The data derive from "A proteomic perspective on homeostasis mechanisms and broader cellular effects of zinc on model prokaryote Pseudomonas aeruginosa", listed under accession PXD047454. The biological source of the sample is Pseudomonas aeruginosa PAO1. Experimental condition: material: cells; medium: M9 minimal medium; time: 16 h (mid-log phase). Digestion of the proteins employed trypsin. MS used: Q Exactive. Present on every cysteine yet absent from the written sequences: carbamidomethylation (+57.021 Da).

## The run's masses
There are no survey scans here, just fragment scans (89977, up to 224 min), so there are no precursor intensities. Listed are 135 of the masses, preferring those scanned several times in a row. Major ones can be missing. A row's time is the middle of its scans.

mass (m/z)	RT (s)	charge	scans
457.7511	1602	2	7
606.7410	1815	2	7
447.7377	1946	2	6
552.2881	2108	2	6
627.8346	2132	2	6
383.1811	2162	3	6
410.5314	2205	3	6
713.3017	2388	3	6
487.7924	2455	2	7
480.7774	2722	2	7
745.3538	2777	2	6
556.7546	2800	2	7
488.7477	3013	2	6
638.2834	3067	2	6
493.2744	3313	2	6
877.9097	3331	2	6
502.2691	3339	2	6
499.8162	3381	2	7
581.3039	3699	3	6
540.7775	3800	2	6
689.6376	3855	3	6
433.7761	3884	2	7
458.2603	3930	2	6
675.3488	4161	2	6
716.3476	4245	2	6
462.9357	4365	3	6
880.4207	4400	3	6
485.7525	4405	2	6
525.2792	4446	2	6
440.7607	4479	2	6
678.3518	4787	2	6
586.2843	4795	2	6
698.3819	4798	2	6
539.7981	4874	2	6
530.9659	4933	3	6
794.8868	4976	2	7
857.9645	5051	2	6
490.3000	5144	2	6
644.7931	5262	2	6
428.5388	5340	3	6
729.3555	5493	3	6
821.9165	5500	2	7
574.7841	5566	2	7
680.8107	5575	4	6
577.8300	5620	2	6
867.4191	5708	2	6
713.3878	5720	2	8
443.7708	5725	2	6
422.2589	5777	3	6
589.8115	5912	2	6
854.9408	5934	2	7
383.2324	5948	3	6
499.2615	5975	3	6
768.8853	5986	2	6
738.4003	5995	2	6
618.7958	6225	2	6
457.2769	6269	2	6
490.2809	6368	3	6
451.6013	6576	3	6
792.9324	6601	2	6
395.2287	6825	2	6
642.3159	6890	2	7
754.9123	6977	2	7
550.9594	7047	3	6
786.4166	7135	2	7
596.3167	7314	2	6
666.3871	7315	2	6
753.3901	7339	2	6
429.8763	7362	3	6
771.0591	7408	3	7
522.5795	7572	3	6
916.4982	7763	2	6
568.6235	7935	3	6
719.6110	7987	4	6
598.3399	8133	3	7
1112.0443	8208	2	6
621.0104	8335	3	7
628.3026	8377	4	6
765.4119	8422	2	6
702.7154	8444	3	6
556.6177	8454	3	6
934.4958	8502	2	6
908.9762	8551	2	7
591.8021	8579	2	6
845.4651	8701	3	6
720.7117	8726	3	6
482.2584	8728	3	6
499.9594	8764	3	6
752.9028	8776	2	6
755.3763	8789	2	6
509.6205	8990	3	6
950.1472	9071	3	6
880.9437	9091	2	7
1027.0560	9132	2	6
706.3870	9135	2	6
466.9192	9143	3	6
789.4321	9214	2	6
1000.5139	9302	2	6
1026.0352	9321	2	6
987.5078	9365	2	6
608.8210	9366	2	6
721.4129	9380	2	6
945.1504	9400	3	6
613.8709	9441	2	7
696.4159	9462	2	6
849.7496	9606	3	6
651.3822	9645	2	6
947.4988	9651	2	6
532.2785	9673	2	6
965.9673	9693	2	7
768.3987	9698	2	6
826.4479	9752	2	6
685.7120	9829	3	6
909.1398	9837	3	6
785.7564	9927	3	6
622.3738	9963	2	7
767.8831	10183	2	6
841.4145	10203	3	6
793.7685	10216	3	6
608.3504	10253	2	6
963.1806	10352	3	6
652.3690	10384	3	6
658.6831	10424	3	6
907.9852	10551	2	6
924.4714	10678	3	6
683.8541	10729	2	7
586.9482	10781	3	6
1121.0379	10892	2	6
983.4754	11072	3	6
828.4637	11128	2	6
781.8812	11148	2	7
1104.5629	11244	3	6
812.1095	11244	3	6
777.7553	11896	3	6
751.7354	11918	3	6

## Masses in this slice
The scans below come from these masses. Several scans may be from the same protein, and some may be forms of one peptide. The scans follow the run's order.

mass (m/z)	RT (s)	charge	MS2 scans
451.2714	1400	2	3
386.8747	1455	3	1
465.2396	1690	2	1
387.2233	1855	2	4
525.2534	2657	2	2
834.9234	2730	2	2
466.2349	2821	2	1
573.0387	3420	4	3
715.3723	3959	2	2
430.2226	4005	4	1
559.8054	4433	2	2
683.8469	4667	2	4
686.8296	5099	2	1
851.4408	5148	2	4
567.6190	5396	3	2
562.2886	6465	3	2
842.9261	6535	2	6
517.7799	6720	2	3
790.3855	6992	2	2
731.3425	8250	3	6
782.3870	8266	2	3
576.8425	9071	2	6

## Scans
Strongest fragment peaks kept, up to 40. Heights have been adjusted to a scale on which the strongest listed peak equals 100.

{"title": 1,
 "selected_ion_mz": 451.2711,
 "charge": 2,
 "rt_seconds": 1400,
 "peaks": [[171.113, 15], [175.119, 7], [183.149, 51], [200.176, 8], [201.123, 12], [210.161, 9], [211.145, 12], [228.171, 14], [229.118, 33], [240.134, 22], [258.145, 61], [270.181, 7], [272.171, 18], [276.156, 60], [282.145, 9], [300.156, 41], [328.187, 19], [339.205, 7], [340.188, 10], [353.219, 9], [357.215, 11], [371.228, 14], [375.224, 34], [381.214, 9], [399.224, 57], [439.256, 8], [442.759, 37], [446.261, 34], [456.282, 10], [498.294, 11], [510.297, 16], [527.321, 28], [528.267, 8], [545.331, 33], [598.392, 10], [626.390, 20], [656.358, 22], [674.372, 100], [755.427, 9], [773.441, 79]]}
Candidate sequences:
1. KVEVAVEK, 0.99
Protein: Small ribosomal subunit protein uS19 (rpsS, Q9HWD9)
Peak annotations: 171.113: VA internal; 200.176: a2; 201.123: VE-CO internal; 210.161: b2-H2O; 211.145: b2-NH3; 228.171: b2; 229.118: VE internal; 258.145: y2-H2O; 270.181: VAV internal; 276.156: y2; 282.145: EVA-H2O internal; 300.156: EVA internal; 328.187: VEV internal; 339.205: b3-H2O; 340.188: b3-NH3; 357.215: b3; 375.224: y3; 399.224: VEVA internal; 439.256: b4-NH3; 442.759: precursor-NH3++; 446.261: y4; 456.282: b4; 510.297: b5-NH3; 527.321: b5; 545.331: y5; 598.392: a6; 626.390: b6; 656.358: y6-H2O; 674.372: y6; 755.427: b7; 773.441: y7

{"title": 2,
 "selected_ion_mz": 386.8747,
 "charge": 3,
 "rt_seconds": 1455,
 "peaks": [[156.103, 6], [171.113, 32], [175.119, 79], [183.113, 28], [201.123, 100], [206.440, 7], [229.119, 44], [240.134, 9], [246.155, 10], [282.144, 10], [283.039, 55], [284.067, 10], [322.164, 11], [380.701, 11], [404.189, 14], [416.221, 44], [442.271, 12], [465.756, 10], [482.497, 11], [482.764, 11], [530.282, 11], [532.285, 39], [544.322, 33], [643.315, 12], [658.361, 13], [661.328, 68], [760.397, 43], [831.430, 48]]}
Candidate sequences:
1. VEVAVEKNDR, 0.99
Protein: Small ribosomal subunit protein uS19 (rpsS, Q9HWD9)
Peak annotations: 171.113: VA internal; 175.119: y1; 201.123: a2; 229.119: b2; 322.164: y5-H2O++; 380.701: y6++; 404.189: y3; 416.221: y7++; 465.756: y8++; 530.282: y9++; 532.285: y4; 643.315: y5-H2O; 661.328: y5; 760.397: y6; 831.430: y7

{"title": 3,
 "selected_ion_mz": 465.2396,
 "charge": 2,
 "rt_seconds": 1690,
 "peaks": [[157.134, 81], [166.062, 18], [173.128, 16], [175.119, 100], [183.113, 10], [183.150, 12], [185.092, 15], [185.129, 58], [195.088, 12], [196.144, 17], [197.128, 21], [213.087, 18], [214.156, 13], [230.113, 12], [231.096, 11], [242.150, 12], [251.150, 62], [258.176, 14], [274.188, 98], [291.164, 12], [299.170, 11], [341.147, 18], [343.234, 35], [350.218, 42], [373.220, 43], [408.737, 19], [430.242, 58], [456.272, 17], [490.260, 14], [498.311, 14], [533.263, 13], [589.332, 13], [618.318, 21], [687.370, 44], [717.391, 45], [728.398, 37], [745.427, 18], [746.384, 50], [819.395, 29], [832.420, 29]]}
Candidate sequences:
1. PDQVTDVR, 0.99
Protein: N-acetyltransferase domain-containing protein (PA2544, Q9I0U0)
Peak annotations: 175.119: y1; 185.092: a2; 213.087: b2; 274.188: y2; 341.147: b3; 490.260: y4; 589.332: y5; 717.391: y6; 832.420: y7

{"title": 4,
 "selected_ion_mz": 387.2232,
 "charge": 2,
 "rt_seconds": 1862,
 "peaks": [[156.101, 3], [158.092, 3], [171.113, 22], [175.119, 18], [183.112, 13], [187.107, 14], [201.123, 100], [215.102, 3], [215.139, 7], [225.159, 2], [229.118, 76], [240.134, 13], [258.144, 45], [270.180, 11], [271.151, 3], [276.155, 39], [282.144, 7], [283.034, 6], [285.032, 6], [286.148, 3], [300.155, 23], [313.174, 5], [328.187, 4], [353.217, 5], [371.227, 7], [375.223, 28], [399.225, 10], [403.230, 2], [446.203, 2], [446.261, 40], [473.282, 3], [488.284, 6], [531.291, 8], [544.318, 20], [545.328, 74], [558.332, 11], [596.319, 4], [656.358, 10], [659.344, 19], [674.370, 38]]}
Against scan 1, the neutral mass is about 128.10 Da lighter. Shared peaks include scan 1's y2, y3, y4, y5 and y6. Moved by the same mass: scan 1's b3 to 229.118 (b2 here), b4 to 328.187 (b3 here), b5 to 399.225 (b4 here).
Candidate sequences:
1. VEVAVEK, 0.99
Protein: Small ribosomal subunit protein uS19 (rpsS, Q9HWD9)
Peak annotations: 171.113: VA internal; 201.123: a2; 229.118: b2; 258.144: y2-H2O; 270.180: VAV internal; 276.155: y2; 328.187: b3; 371.227: a4; 375.223: y3; 399.225: b4; 446.261: y4; 545.328: y5; 656.358: y6-H2O; 674.370: y6
Probable co-eluting peptide: IDAGIQR, charge 2, m/z 386.72; its peaks: 175.119: y1; 300.155: b3; 473.282: y4; 544.318: y5; 659.344: y6

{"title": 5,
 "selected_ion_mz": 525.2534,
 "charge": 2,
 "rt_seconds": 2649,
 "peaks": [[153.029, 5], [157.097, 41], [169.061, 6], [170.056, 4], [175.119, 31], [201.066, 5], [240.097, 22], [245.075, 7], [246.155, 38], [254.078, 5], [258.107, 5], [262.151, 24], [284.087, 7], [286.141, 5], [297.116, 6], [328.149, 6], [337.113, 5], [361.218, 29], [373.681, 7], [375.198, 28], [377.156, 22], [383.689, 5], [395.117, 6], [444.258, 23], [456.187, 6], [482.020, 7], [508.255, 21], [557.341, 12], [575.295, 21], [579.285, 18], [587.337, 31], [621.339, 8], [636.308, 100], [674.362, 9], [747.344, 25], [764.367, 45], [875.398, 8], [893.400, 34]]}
Candidate sequences:
1. GVEQGGFEAR, 0.99
Protein: NAD(P)H dehydrogenase (quinone) (PA0949, Q9I509)
Peak annotations: 157.097: b2; 175.119: y1; 240.097: EQ-H2O internal; 246.155: y2; 258.107: EQ internal; 286.141: b3; 373.681: y7-H2O++; 375.198: y3; 579.285: y5; 636.308: y6; 747.344: y7-NH3; 764.367: y7; 875.398: b9; 893.400: y8

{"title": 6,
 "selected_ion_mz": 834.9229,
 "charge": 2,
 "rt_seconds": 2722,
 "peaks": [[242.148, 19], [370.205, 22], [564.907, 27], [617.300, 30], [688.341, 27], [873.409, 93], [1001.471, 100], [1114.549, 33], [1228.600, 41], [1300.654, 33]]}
Candidate sequences:
1. LQQANLQGQAANQER, 0.99
Protein: DUF4124 domain-containing protein (PA5330, Q9HTM5)
Peak annotations: 242.148: b2; 370.205: b3; 617.300: y5; 688.341: y6; 873.409: y8; 1001.471: y9; 1114.549: y10; 1228.600: y11

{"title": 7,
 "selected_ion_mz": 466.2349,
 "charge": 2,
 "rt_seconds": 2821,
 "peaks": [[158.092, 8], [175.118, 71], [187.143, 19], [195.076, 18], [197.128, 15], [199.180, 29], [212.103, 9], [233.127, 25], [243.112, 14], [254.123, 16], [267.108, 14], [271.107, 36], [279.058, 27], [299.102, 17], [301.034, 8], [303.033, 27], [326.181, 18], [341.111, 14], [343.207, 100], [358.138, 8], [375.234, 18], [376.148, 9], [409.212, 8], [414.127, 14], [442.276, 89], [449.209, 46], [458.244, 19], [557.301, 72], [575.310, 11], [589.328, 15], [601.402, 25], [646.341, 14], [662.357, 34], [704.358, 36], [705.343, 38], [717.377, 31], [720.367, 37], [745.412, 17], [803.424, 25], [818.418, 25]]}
Candidate sequences:
1. NPYDVPAR, 0.99
Protein: Probable transcriptional regulator (PA5301, Q9HTQ3)
Peak annotations: 158.092: y1-NH3; 175.118: y1; 195.076: b2-NH3; 197.128: VP internal; 212.103: b2; 326.181: y3-NH3; 343.207: y3; 358.138: b3-NH3; 376.148: PYD internal; 409.212: y7++; 442.276: y4; 557.301: y5; 720.367: y6

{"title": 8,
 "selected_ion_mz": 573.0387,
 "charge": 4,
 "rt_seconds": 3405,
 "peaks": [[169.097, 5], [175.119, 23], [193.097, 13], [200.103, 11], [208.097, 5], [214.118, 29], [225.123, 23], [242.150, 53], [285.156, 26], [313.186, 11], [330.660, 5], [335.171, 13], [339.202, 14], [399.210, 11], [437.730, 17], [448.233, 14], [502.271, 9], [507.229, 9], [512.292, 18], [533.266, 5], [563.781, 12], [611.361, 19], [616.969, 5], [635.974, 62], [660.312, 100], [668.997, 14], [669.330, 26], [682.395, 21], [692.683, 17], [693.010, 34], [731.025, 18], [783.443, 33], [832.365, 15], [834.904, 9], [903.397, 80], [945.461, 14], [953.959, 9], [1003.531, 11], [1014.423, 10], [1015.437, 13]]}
Candidate sequences: no confident match

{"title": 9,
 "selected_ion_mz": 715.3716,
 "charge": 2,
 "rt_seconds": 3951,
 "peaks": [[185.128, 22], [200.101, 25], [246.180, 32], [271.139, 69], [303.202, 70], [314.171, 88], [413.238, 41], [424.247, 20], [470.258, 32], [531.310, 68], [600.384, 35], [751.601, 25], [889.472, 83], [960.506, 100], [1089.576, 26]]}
Candidate sequences:
1. AAQAQASSDAQLLR, 0.90
Protein: DUF4124 domain-containing protein (PA5330, Q9HTM5)
Peak annotations: 271.139: b3; 600.384: y5; 889.472: y8; 960.506: y9

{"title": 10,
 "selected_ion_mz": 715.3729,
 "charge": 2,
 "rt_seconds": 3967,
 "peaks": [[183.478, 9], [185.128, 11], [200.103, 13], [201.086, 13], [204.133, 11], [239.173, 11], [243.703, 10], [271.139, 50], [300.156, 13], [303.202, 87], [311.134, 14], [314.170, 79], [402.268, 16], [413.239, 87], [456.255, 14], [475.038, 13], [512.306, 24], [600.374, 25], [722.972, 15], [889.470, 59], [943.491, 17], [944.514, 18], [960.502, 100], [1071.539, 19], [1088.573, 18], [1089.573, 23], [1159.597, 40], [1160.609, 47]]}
The same precursor as scan 9 and at about the same time. Recurring here: scan 9's b3, y5, y8 and y9.
Candidate sequences:
1. AAQAQASSDAQLLR, 0.90
Protein: DUF4124 domain-containing protein (PA5330, Q9HTM5)
Peak annotations: 271.139: b3; 512.306: y4-NH3; 600.374: y5; 889.470: y8; 943.491: y9-NH3; 960.502: y9; 1071.539: y10-NH3; 1088.573: y10; 1089.573: y10 isotope; 1159.597: y11; 1160.609: y11 isotope

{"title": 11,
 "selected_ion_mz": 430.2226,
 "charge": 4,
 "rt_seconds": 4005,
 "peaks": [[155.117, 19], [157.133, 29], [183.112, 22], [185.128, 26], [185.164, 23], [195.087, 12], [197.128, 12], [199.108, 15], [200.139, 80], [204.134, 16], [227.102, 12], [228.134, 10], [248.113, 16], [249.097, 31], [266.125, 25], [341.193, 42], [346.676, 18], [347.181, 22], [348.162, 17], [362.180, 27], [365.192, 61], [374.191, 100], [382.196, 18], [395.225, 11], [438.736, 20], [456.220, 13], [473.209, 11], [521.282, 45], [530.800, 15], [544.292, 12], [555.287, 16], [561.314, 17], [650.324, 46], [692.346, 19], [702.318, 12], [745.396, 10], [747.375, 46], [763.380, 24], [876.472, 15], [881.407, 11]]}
Candidate sequences:
1. QHVPVLVNEDM[+15.9949]VGHK, 0.90
Protein: Small ribosomal subunit protein uS19 (rpsS, Q9HWD9)
Peak annotations: 248.113: b2-H2O; 249.097: b2-NH3; 266.125: b2; 341.193: y3; 347.181: b3-H2O; 348.162: b3-NH3; 365.192: b3; 473.209: y8++; 544.292: b5-NH3; 561.314: b5; 702.318: y6; 881.407: y8-CH4SO

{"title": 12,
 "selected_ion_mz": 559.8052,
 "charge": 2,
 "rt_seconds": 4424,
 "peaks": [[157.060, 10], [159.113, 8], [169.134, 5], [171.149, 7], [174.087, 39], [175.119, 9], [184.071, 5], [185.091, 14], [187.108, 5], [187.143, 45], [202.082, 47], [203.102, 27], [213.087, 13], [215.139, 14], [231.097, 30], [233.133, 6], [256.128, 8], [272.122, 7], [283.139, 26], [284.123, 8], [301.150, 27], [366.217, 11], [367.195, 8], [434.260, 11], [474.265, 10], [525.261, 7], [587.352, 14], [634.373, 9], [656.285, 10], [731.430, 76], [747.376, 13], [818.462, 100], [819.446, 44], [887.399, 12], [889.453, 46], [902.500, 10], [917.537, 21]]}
Candidate sequences:
1. NSVSPSISSLK, 0.99
Protein: Probable transcriptional regulator (PA5301, Q9HTQ3)
Peak annotations: 159.113: SV-CO internal; 174.087: a2; 184.071: b2-H2O; 185.091: SP internal; 187.108: SV internal; 202.082: b2; 272.122: SPS internal; 283.139: b3-H2O; 284.123: b3-NH3; 301.150: b3; 366.217: y7++; 434.260: y4; 634.373: y6; 731.430: y7; 818.462: y8; 917.537: y9

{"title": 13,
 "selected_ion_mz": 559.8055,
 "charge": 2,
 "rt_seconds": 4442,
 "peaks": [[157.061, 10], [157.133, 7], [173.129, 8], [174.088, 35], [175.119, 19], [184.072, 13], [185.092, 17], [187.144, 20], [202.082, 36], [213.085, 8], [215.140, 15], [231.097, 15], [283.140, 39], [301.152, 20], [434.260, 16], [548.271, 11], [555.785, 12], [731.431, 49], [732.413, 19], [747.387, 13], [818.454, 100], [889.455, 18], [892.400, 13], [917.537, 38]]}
Same precursor as scan 12 and at about the same time. Shared peaks include that scan's b2, b3, y4, y7, y8 and y9.
Candidate sequences:
1. NSVSPSISSLK, 0.90
Protein: Probable transcriptional regulator (PA5301, Q9HTQ3)
Peak annotations: 174.088: a2; 184.072: b2-H2O; 185.092: SP internal; 202.082: b2; 283.140: b3-H2O; 301.152: b3; 434.260: y4; 731.431: y7; 818.454: y8; 917.537: y9

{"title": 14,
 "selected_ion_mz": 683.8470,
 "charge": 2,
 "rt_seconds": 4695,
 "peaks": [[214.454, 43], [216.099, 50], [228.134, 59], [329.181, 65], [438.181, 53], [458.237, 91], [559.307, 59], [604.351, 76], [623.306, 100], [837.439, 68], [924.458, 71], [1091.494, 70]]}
Candidate sequences:
1. AGVTNSTISM[+15.9949]IEK, 0.90
Protein: Probable transcriptional regulator (PA5301, Q9HTQ3)
Peak annotations: 216.099: TN internal; 228.134: b3; 329.181: b4; 559.307: y5-CH4SO; 623.306: y5; 837.439: y7

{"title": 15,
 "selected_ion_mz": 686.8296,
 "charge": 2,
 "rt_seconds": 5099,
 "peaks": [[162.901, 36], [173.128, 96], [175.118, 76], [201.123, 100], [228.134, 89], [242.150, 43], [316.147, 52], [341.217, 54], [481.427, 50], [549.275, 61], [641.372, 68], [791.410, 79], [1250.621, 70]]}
Candidate sequences:
1. SLDEHELTLCR, 0.99
Protein: NAD(P)H dehydrogenase (quinone) (PA0949, Q9I509)
Peak annotations: 173.128: a2; 175.118: y1; 201.123: b2; 316.147: b3; 549.275: y4; 791.410: y6

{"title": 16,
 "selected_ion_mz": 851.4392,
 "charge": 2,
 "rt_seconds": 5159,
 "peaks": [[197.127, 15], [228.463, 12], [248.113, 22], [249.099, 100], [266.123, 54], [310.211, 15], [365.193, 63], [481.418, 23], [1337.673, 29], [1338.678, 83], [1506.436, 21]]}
Candidate sequences:
1. QHVPVLVNEDMVGHK, 0.60
Protein: Small ribosomal subunit protein uS19 (rpsS, Q9HWD9), if the peptide is right
Peak annotations: 197.127: VP internal; 248.113: b2-H2O; 249.099: b2-NH3; 266.123: b2; 310.211: PVL internal; 365.193: b3; 1337.673: y12

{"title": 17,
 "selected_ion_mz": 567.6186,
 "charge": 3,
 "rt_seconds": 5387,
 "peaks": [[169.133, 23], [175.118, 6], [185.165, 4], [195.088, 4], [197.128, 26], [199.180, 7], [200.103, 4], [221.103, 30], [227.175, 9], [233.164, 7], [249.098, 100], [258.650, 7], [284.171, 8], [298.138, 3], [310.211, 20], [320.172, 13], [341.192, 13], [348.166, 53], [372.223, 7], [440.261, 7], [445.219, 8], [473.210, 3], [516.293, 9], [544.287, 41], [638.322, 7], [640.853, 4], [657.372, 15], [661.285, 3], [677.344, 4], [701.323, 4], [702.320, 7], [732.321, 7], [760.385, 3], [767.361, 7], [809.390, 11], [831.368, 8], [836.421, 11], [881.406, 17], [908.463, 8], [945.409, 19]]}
Against scan 11, the neutral mass is about 17.03 Da lighter. Recurring here: that scan's y3, y6 and y8++. Moved by the same mass: that scan's b2 to 249.098, b3 to 348.166, b5 to 544.287.
Candidate sequences:
1. [-17.0265]-QHVPVLVNEDM[+15.9949]VGHK, 0.99
Protein: Small ribosomal subunit protein uS19 (rpsS, Q9HWD9)
Peak annotations: 169.133: VP-CO internal; 195.088: GH internal; 197.128: VP internal; 221.103: a2; 249.098: b2; 284.171: y2; 310.211: PVL internal; 320.172: a3; 341.192: y3; 348.166: b3; 440.261: y4; 445.219: b4; 473.210: y8++; 516.293: a5; 544.287: b5; 638.322: y6-CH4SO; 657.372: b6; 677.344: y12++; 702.320: y6; 831.368: y7; 881.406: y8-CH4SO; 945.409: y8

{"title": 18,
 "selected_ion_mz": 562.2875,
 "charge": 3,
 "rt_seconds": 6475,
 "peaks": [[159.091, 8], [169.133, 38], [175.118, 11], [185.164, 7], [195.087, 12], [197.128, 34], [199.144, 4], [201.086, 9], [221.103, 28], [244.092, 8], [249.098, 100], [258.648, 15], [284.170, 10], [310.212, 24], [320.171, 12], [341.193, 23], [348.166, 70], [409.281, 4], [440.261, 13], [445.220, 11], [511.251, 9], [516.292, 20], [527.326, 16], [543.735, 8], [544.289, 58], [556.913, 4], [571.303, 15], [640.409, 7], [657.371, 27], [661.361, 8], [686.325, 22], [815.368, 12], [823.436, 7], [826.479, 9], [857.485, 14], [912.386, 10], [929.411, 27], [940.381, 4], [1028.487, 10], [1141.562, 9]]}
Compared with scan 17, the neutral mass is about 15.99 Da lighter. The peaks in common include that scan's b2, b3, b4, b5, b6, y2, y3 and y4. Moved by the same mass: scan 17's y6 to 686.325, y7 to 815.368, y8 to 929.411.
Candidate sequences:
1. [-17.0265]-QHVPVLVNEDMVGHK, 0.99
Protein: Small ribosomal subunit protein uS19 (rpsS, Q9HWD9)
Peak annotations: 169.133: VP-CO internal; 195.087: GH internal; 197.128: VP internal; 221.103: a2; 244.092: NE internal; 249.098: b2; 284.170: y2; 310.212: PVL internal; 320.171: a3; 341.193: y3; 348.166: b3; 409.281: VPVL internal; 440.261: y4; 445.220: b4; 516.292: a5; 544.289: b5; 571.303: y5; 657.371: b6; 686.325: y6; 815.368: y7; 912.386: y8-NH3; 929.411: y8; 1028.487: y9; 1141.562: y10

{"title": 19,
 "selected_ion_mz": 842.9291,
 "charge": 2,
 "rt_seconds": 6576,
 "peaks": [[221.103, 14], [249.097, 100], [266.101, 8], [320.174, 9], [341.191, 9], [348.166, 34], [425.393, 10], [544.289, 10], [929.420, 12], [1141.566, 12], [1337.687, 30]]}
Same neutral mass as scan 18, at another charge, but 2 min later. Recurring here: that scan's b2, b3, b5, y3, y8 and y10.
Candidate sequences:
1. [-17.0265]-QHVPVLVNEDMVGHK, 0.90
Protein: Small ribosomal subunit protein uS19 (rpsS, Q9HWD9)
Peak annotations: 221.103: a2; 249.097: b2; 320.174: a3; 341.191: y3; 348.166: b3; 544.289: b5; 929.420: y8; 1141.566: y10; 1337.687: y12

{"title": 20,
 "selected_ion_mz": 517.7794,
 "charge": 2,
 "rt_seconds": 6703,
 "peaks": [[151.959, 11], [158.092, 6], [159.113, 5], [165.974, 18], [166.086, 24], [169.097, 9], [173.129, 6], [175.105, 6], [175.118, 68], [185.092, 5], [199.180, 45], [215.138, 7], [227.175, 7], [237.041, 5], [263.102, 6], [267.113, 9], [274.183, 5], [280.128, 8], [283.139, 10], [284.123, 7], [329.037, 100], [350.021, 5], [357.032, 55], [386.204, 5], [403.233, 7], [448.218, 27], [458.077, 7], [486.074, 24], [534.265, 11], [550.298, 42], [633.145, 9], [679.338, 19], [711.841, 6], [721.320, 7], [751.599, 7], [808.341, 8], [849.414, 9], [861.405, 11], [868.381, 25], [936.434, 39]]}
Candidate sequences:
1. LISATTPANF, 0.80
Protein: Probable transcriptional regulator (PA5301, Q9HTQ3), if the peptide is right
Peak annotations: 166.086: y1; 199.180: a2; 227.175: b2; 263.102: y2-NH3; 280.128: y2; 448.218: y4

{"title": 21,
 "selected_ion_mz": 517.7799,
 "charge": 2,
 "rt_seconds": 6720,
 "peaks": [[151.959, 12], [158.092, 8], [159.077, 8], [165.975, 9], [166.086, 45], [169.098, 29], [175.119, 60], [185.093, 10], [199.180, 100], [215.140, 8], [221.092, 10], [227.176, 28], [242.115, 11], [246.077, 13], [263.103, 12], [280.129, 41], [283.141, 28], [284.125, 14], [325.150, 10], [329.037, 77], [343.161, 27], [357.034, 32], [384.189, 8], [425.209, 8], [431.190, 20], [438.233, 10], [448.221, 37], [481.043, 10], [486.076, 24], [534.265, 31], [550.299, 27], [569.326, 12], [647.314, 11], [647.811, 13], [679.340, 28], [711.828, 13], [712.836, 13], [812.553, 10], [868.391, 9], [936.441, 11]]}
Candidate sequences:
1. LISATTPANF, 0.80
Protein: Probable transcriptional regulator (PA5301, Q9HTQ3), if the peptide is right
Peak annotations: 166.086: y1; 199.180: a2; 227.176: b2; 263.103: y2-NH3; 280.129: y2; 283.141: PAN internal; 384.189: TPAN internal; 431.190: y4-NH3; 448.221: y4; 569.326: b6-H2O

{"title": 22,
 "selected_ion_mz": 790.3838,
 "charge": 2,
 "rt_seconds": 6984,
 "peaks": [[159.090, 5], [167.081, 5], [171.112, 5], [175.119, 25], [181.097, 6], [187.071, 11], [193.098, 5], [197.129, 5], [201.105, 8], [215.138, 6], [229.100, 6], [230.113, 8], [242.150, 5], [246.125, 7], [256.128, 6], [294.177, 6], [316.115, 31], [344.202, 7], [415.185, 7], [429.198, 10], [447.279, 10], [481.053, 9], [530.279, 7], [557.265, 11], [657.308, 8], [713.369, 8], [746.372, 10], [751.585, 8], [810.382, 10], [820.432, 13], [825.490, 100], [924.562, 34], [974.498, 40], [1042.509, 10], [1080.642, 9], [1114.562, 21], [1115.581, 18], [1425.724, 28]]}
Candidate sequences:
1. ADELIDISSGAVSM[+15.9949]R, 0.90
Protein: Probable transcriptional regulator (PA5301, Q9HTQ3)
Peak annotations: 175.119: y1; 187.071: b2; 316.115: b3; 429.198: b4; 657.308: b6; 810.382: y8

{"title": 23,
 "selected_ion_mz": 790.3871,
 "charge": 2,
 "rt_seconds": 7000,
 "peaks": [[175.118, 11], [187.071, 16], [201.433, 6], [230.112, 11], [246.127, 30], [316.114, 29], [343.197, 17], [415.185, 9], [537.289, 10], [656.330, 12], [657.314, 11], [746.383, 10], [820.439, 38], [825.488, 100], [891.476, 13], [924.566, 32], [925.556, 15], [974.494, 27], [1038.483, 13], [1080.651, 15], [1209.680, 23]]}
The same precursor as scan 22 and at about the same time. Recurring here: that scan's b2, b3, b6 and y1.
Candidate sequences:
1. ADELIDISSGAVSM[+15.9949]R, 0.90
2. CLPMWAPSVPHQR isolated at M+1, 0.10
More than one peptide fits the precursor and some of the fragments.
Protein: Probable transcriptional regulator (PA5301, Q9HTQ3)
Peak annotations (first sequence): 175.118: y1; 187.071: b2; 316.114: b3; 657.314: b6; 746.383: y8-CH4SO; 974.494: y10-CH4SO; 1038.483: y10

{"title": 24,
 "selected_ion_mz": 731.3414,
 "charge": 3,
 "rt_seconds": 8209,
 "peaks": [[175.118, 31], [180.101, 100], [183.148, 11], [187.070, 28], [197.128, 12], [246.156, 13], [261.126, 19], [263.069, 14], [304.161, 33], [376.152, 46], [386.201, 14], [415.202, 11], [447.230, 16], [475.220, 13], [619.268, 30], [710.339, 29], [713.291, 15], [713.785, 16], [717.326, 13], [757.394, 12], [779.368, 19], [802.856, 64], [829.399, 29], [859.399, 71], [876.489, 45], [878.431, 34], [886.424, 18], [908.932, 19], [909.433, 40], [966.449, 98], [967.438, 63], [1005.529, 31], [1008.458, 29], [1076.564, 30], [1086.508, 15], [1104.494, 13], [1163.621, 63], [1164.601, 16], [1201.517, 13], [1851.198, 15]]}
Candidate sequences: unknown

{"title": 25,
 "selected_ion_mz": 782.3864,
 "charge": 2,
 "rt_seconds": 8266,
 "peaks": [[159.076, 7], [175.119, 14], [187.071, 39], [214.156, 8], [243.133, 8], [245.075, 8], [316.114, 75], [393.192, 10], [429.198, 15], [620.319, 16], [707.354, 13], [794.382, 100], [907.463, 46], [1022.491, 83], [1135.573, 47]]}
Compared with scan 22, this peptide measures about 15.99 Da lighter. The peaks in common include scan 22's b2, b3, b4 and y1. Moved by the same mass: scan 22's y8 to 794.382.
Candidate sequences:
1. ADELIDISSGAVSMR, 0.99
Protein: Probable transcriptional regulator (PA5301, Q9HTQ3)
Peak annotations: 159.076: a2; 175.119: y1; 187.071: b2; 243.133: EL internal; 245.075: DE internal; 316.114: b3; 393.192: y3; 429.198: b4; 620.319: y6; 707.354: y7; 794.382: y8; 907.463: y9; 1022.491: y10; 1135.573: y11

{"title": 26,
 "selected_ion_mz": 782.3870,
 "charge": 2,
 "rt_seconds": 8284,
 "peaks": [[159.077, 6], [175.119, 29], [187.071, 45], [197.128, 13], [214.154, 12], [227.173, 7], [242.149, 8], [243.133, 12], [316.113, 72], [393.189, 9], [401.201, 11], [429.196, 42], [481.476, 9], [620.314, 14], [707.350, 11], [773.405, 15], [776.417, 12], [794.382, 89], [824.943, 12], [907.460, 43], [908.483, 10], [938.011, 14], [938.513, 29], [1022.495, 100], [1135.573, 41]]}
The same precursor as scan 25 and at about the same time. Shared peaks include that scan's y1, y3, y6, y7, y8, y9, y10 and y11.
Candidate sequences:
1. ADELIDISSGAVSMR, 0.99
Protein: Probable transcriptional regulator (PA5301, Q9HTQ3)
Peak annotations: 159.077: a2; 175.119: y1; 187.071: b2; 227.173: LI internal; 243.133: EL internal; 316.113: b3; 393.189: y3; 401.201: a4; 429.196: b4; 620.314: y6; 707.350: y7; 794.382: y8; 907.460: y9; 1022.495: y10; 1135.573: y11

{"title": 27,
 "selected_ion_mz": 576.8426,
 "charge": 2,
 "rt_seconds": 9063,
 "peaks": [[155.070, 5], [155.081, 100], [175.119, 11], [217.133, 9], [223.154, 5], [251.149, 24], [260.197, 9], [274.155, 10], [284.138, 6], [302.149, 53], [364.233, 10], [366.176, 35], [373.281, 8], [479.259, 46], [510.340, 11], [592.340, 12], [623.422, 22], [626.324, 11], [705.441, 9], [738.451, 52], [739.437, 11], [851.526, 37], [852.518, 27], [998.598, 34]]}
Candidate sequences:
1. GPFIDLHLLK, 0.99
Protein: Small ribosomal subunit protein uS19 (rpsS, Q9HWD9)
Peak annotations: 155.081: b2; 223.154: LH-CO internal; 251.149: LH internal; 260.197: y2; 274.155: a3; 284.138: b3-H2O; 302.149: b3; 364.233: LHL internal; 366.176: DLH internal; 373.281: y3; 479.259: IDLH internal; 510.340: y4; 623.422: y5; 738.451: y6; 851.526: y7; 998.598: y8

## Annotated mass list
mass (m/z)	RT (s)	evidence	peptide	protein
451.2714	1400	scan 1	KVEVAVEK	rpsS
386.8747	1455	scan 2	VEVAVEKNDR	rpsS
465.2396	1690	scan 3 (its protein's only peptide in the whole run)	PDQVTDVR	N-acetyltransferase domain-containing protein (Q9I0U0) (rests on one peptide)
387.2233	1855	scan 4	VEVAVEK	rpsS
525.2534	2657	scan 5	GVEQGGFEAR	PA0949
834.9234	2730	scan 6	LQQANLQGQAANQER	DUF4124 domain-containing protein (Q9HTM5)
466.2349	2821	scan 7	NPYDVPAR	Probable transcriptional regulator (Q9HTQ3)
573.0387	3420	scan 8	unassigned	-
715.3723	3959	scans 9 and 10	AAQAQASSDAQLLR	DUF4124 domain-containing protein (Q9HTM5)
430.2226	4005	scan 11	QHVPVLVNEDM[+15.9949]VGHK	rpsS
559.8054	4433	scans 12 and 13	NSVSPSISSLK	Probable transcriptional regulator (Q9HTQ3)
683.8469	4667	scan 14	AGVTNSTISM[+15.9949]IEK	Probable transcriptional regulator (Q9HTQ3)
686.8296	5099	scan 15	SLDEHELTLCR	PA0949
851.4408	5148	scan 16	QHVPVLVNEDMVGHK (uncertain)	rpsS, if the peptide is right
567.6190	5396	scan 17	[-17.0265]-QHVPVLVNEDM[+15.9949]VGHK	rpsS
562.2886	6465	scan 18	[-17.0265]-QHVPVLVNEDMVGHK	rpsS
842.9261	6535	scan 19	[-17.0265]-QHVPVLVNEDMVGHK	rpsS
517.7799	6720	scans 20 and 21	LISATTPANF (uncertain)	Probable transcriptional regulator (Q9HTQ3), if the peptide is right
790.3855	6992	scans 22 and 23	ADELIDISSGAVSM[+15.9949]R	Probable transcriptional regulator (Q9HTQ3)
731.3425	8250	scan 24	unassigned	-
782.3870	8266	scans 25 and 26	ADELIDISSGAVSMR	Probable transcriptional regulator (Q9HTQ3)
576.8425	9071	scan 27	GPFIDLHLLK	rpsS

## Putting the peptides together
- Scans 1, 2, 4, 11, 17, 18, 19 and 27: 5 peptides of Small ribosomal subunit protein uS19 (rpsS, Q9HWD9). These scans cover residues 8-28 and 56-70 of its 91 residues. Scan 16 may belong here too.
- Scans 5 and 15: 2 peptides of NAD(P)H dehydrogenase (quinone) (PA0949, Q9I509). These scans cover residues 27-36 and 173-183 of its 198 residues.
- Scans 6, 9 and 10: 2 peptides of DUF4124 domain-containing protein (PA5330, Q9HTM5). These scans cover residues 87-100 and 135-149 of its 205 residues.
- Scans 7, 12, 13, 14, 22, 23, 25 and 26: 4 peptides of Probable transcriptional regulator (PA5301, Q9HTQ3). These scans cover residues 25-48, 78-92 and 165-172 of its 182 residues. Scans 20 and 21 may belong here too.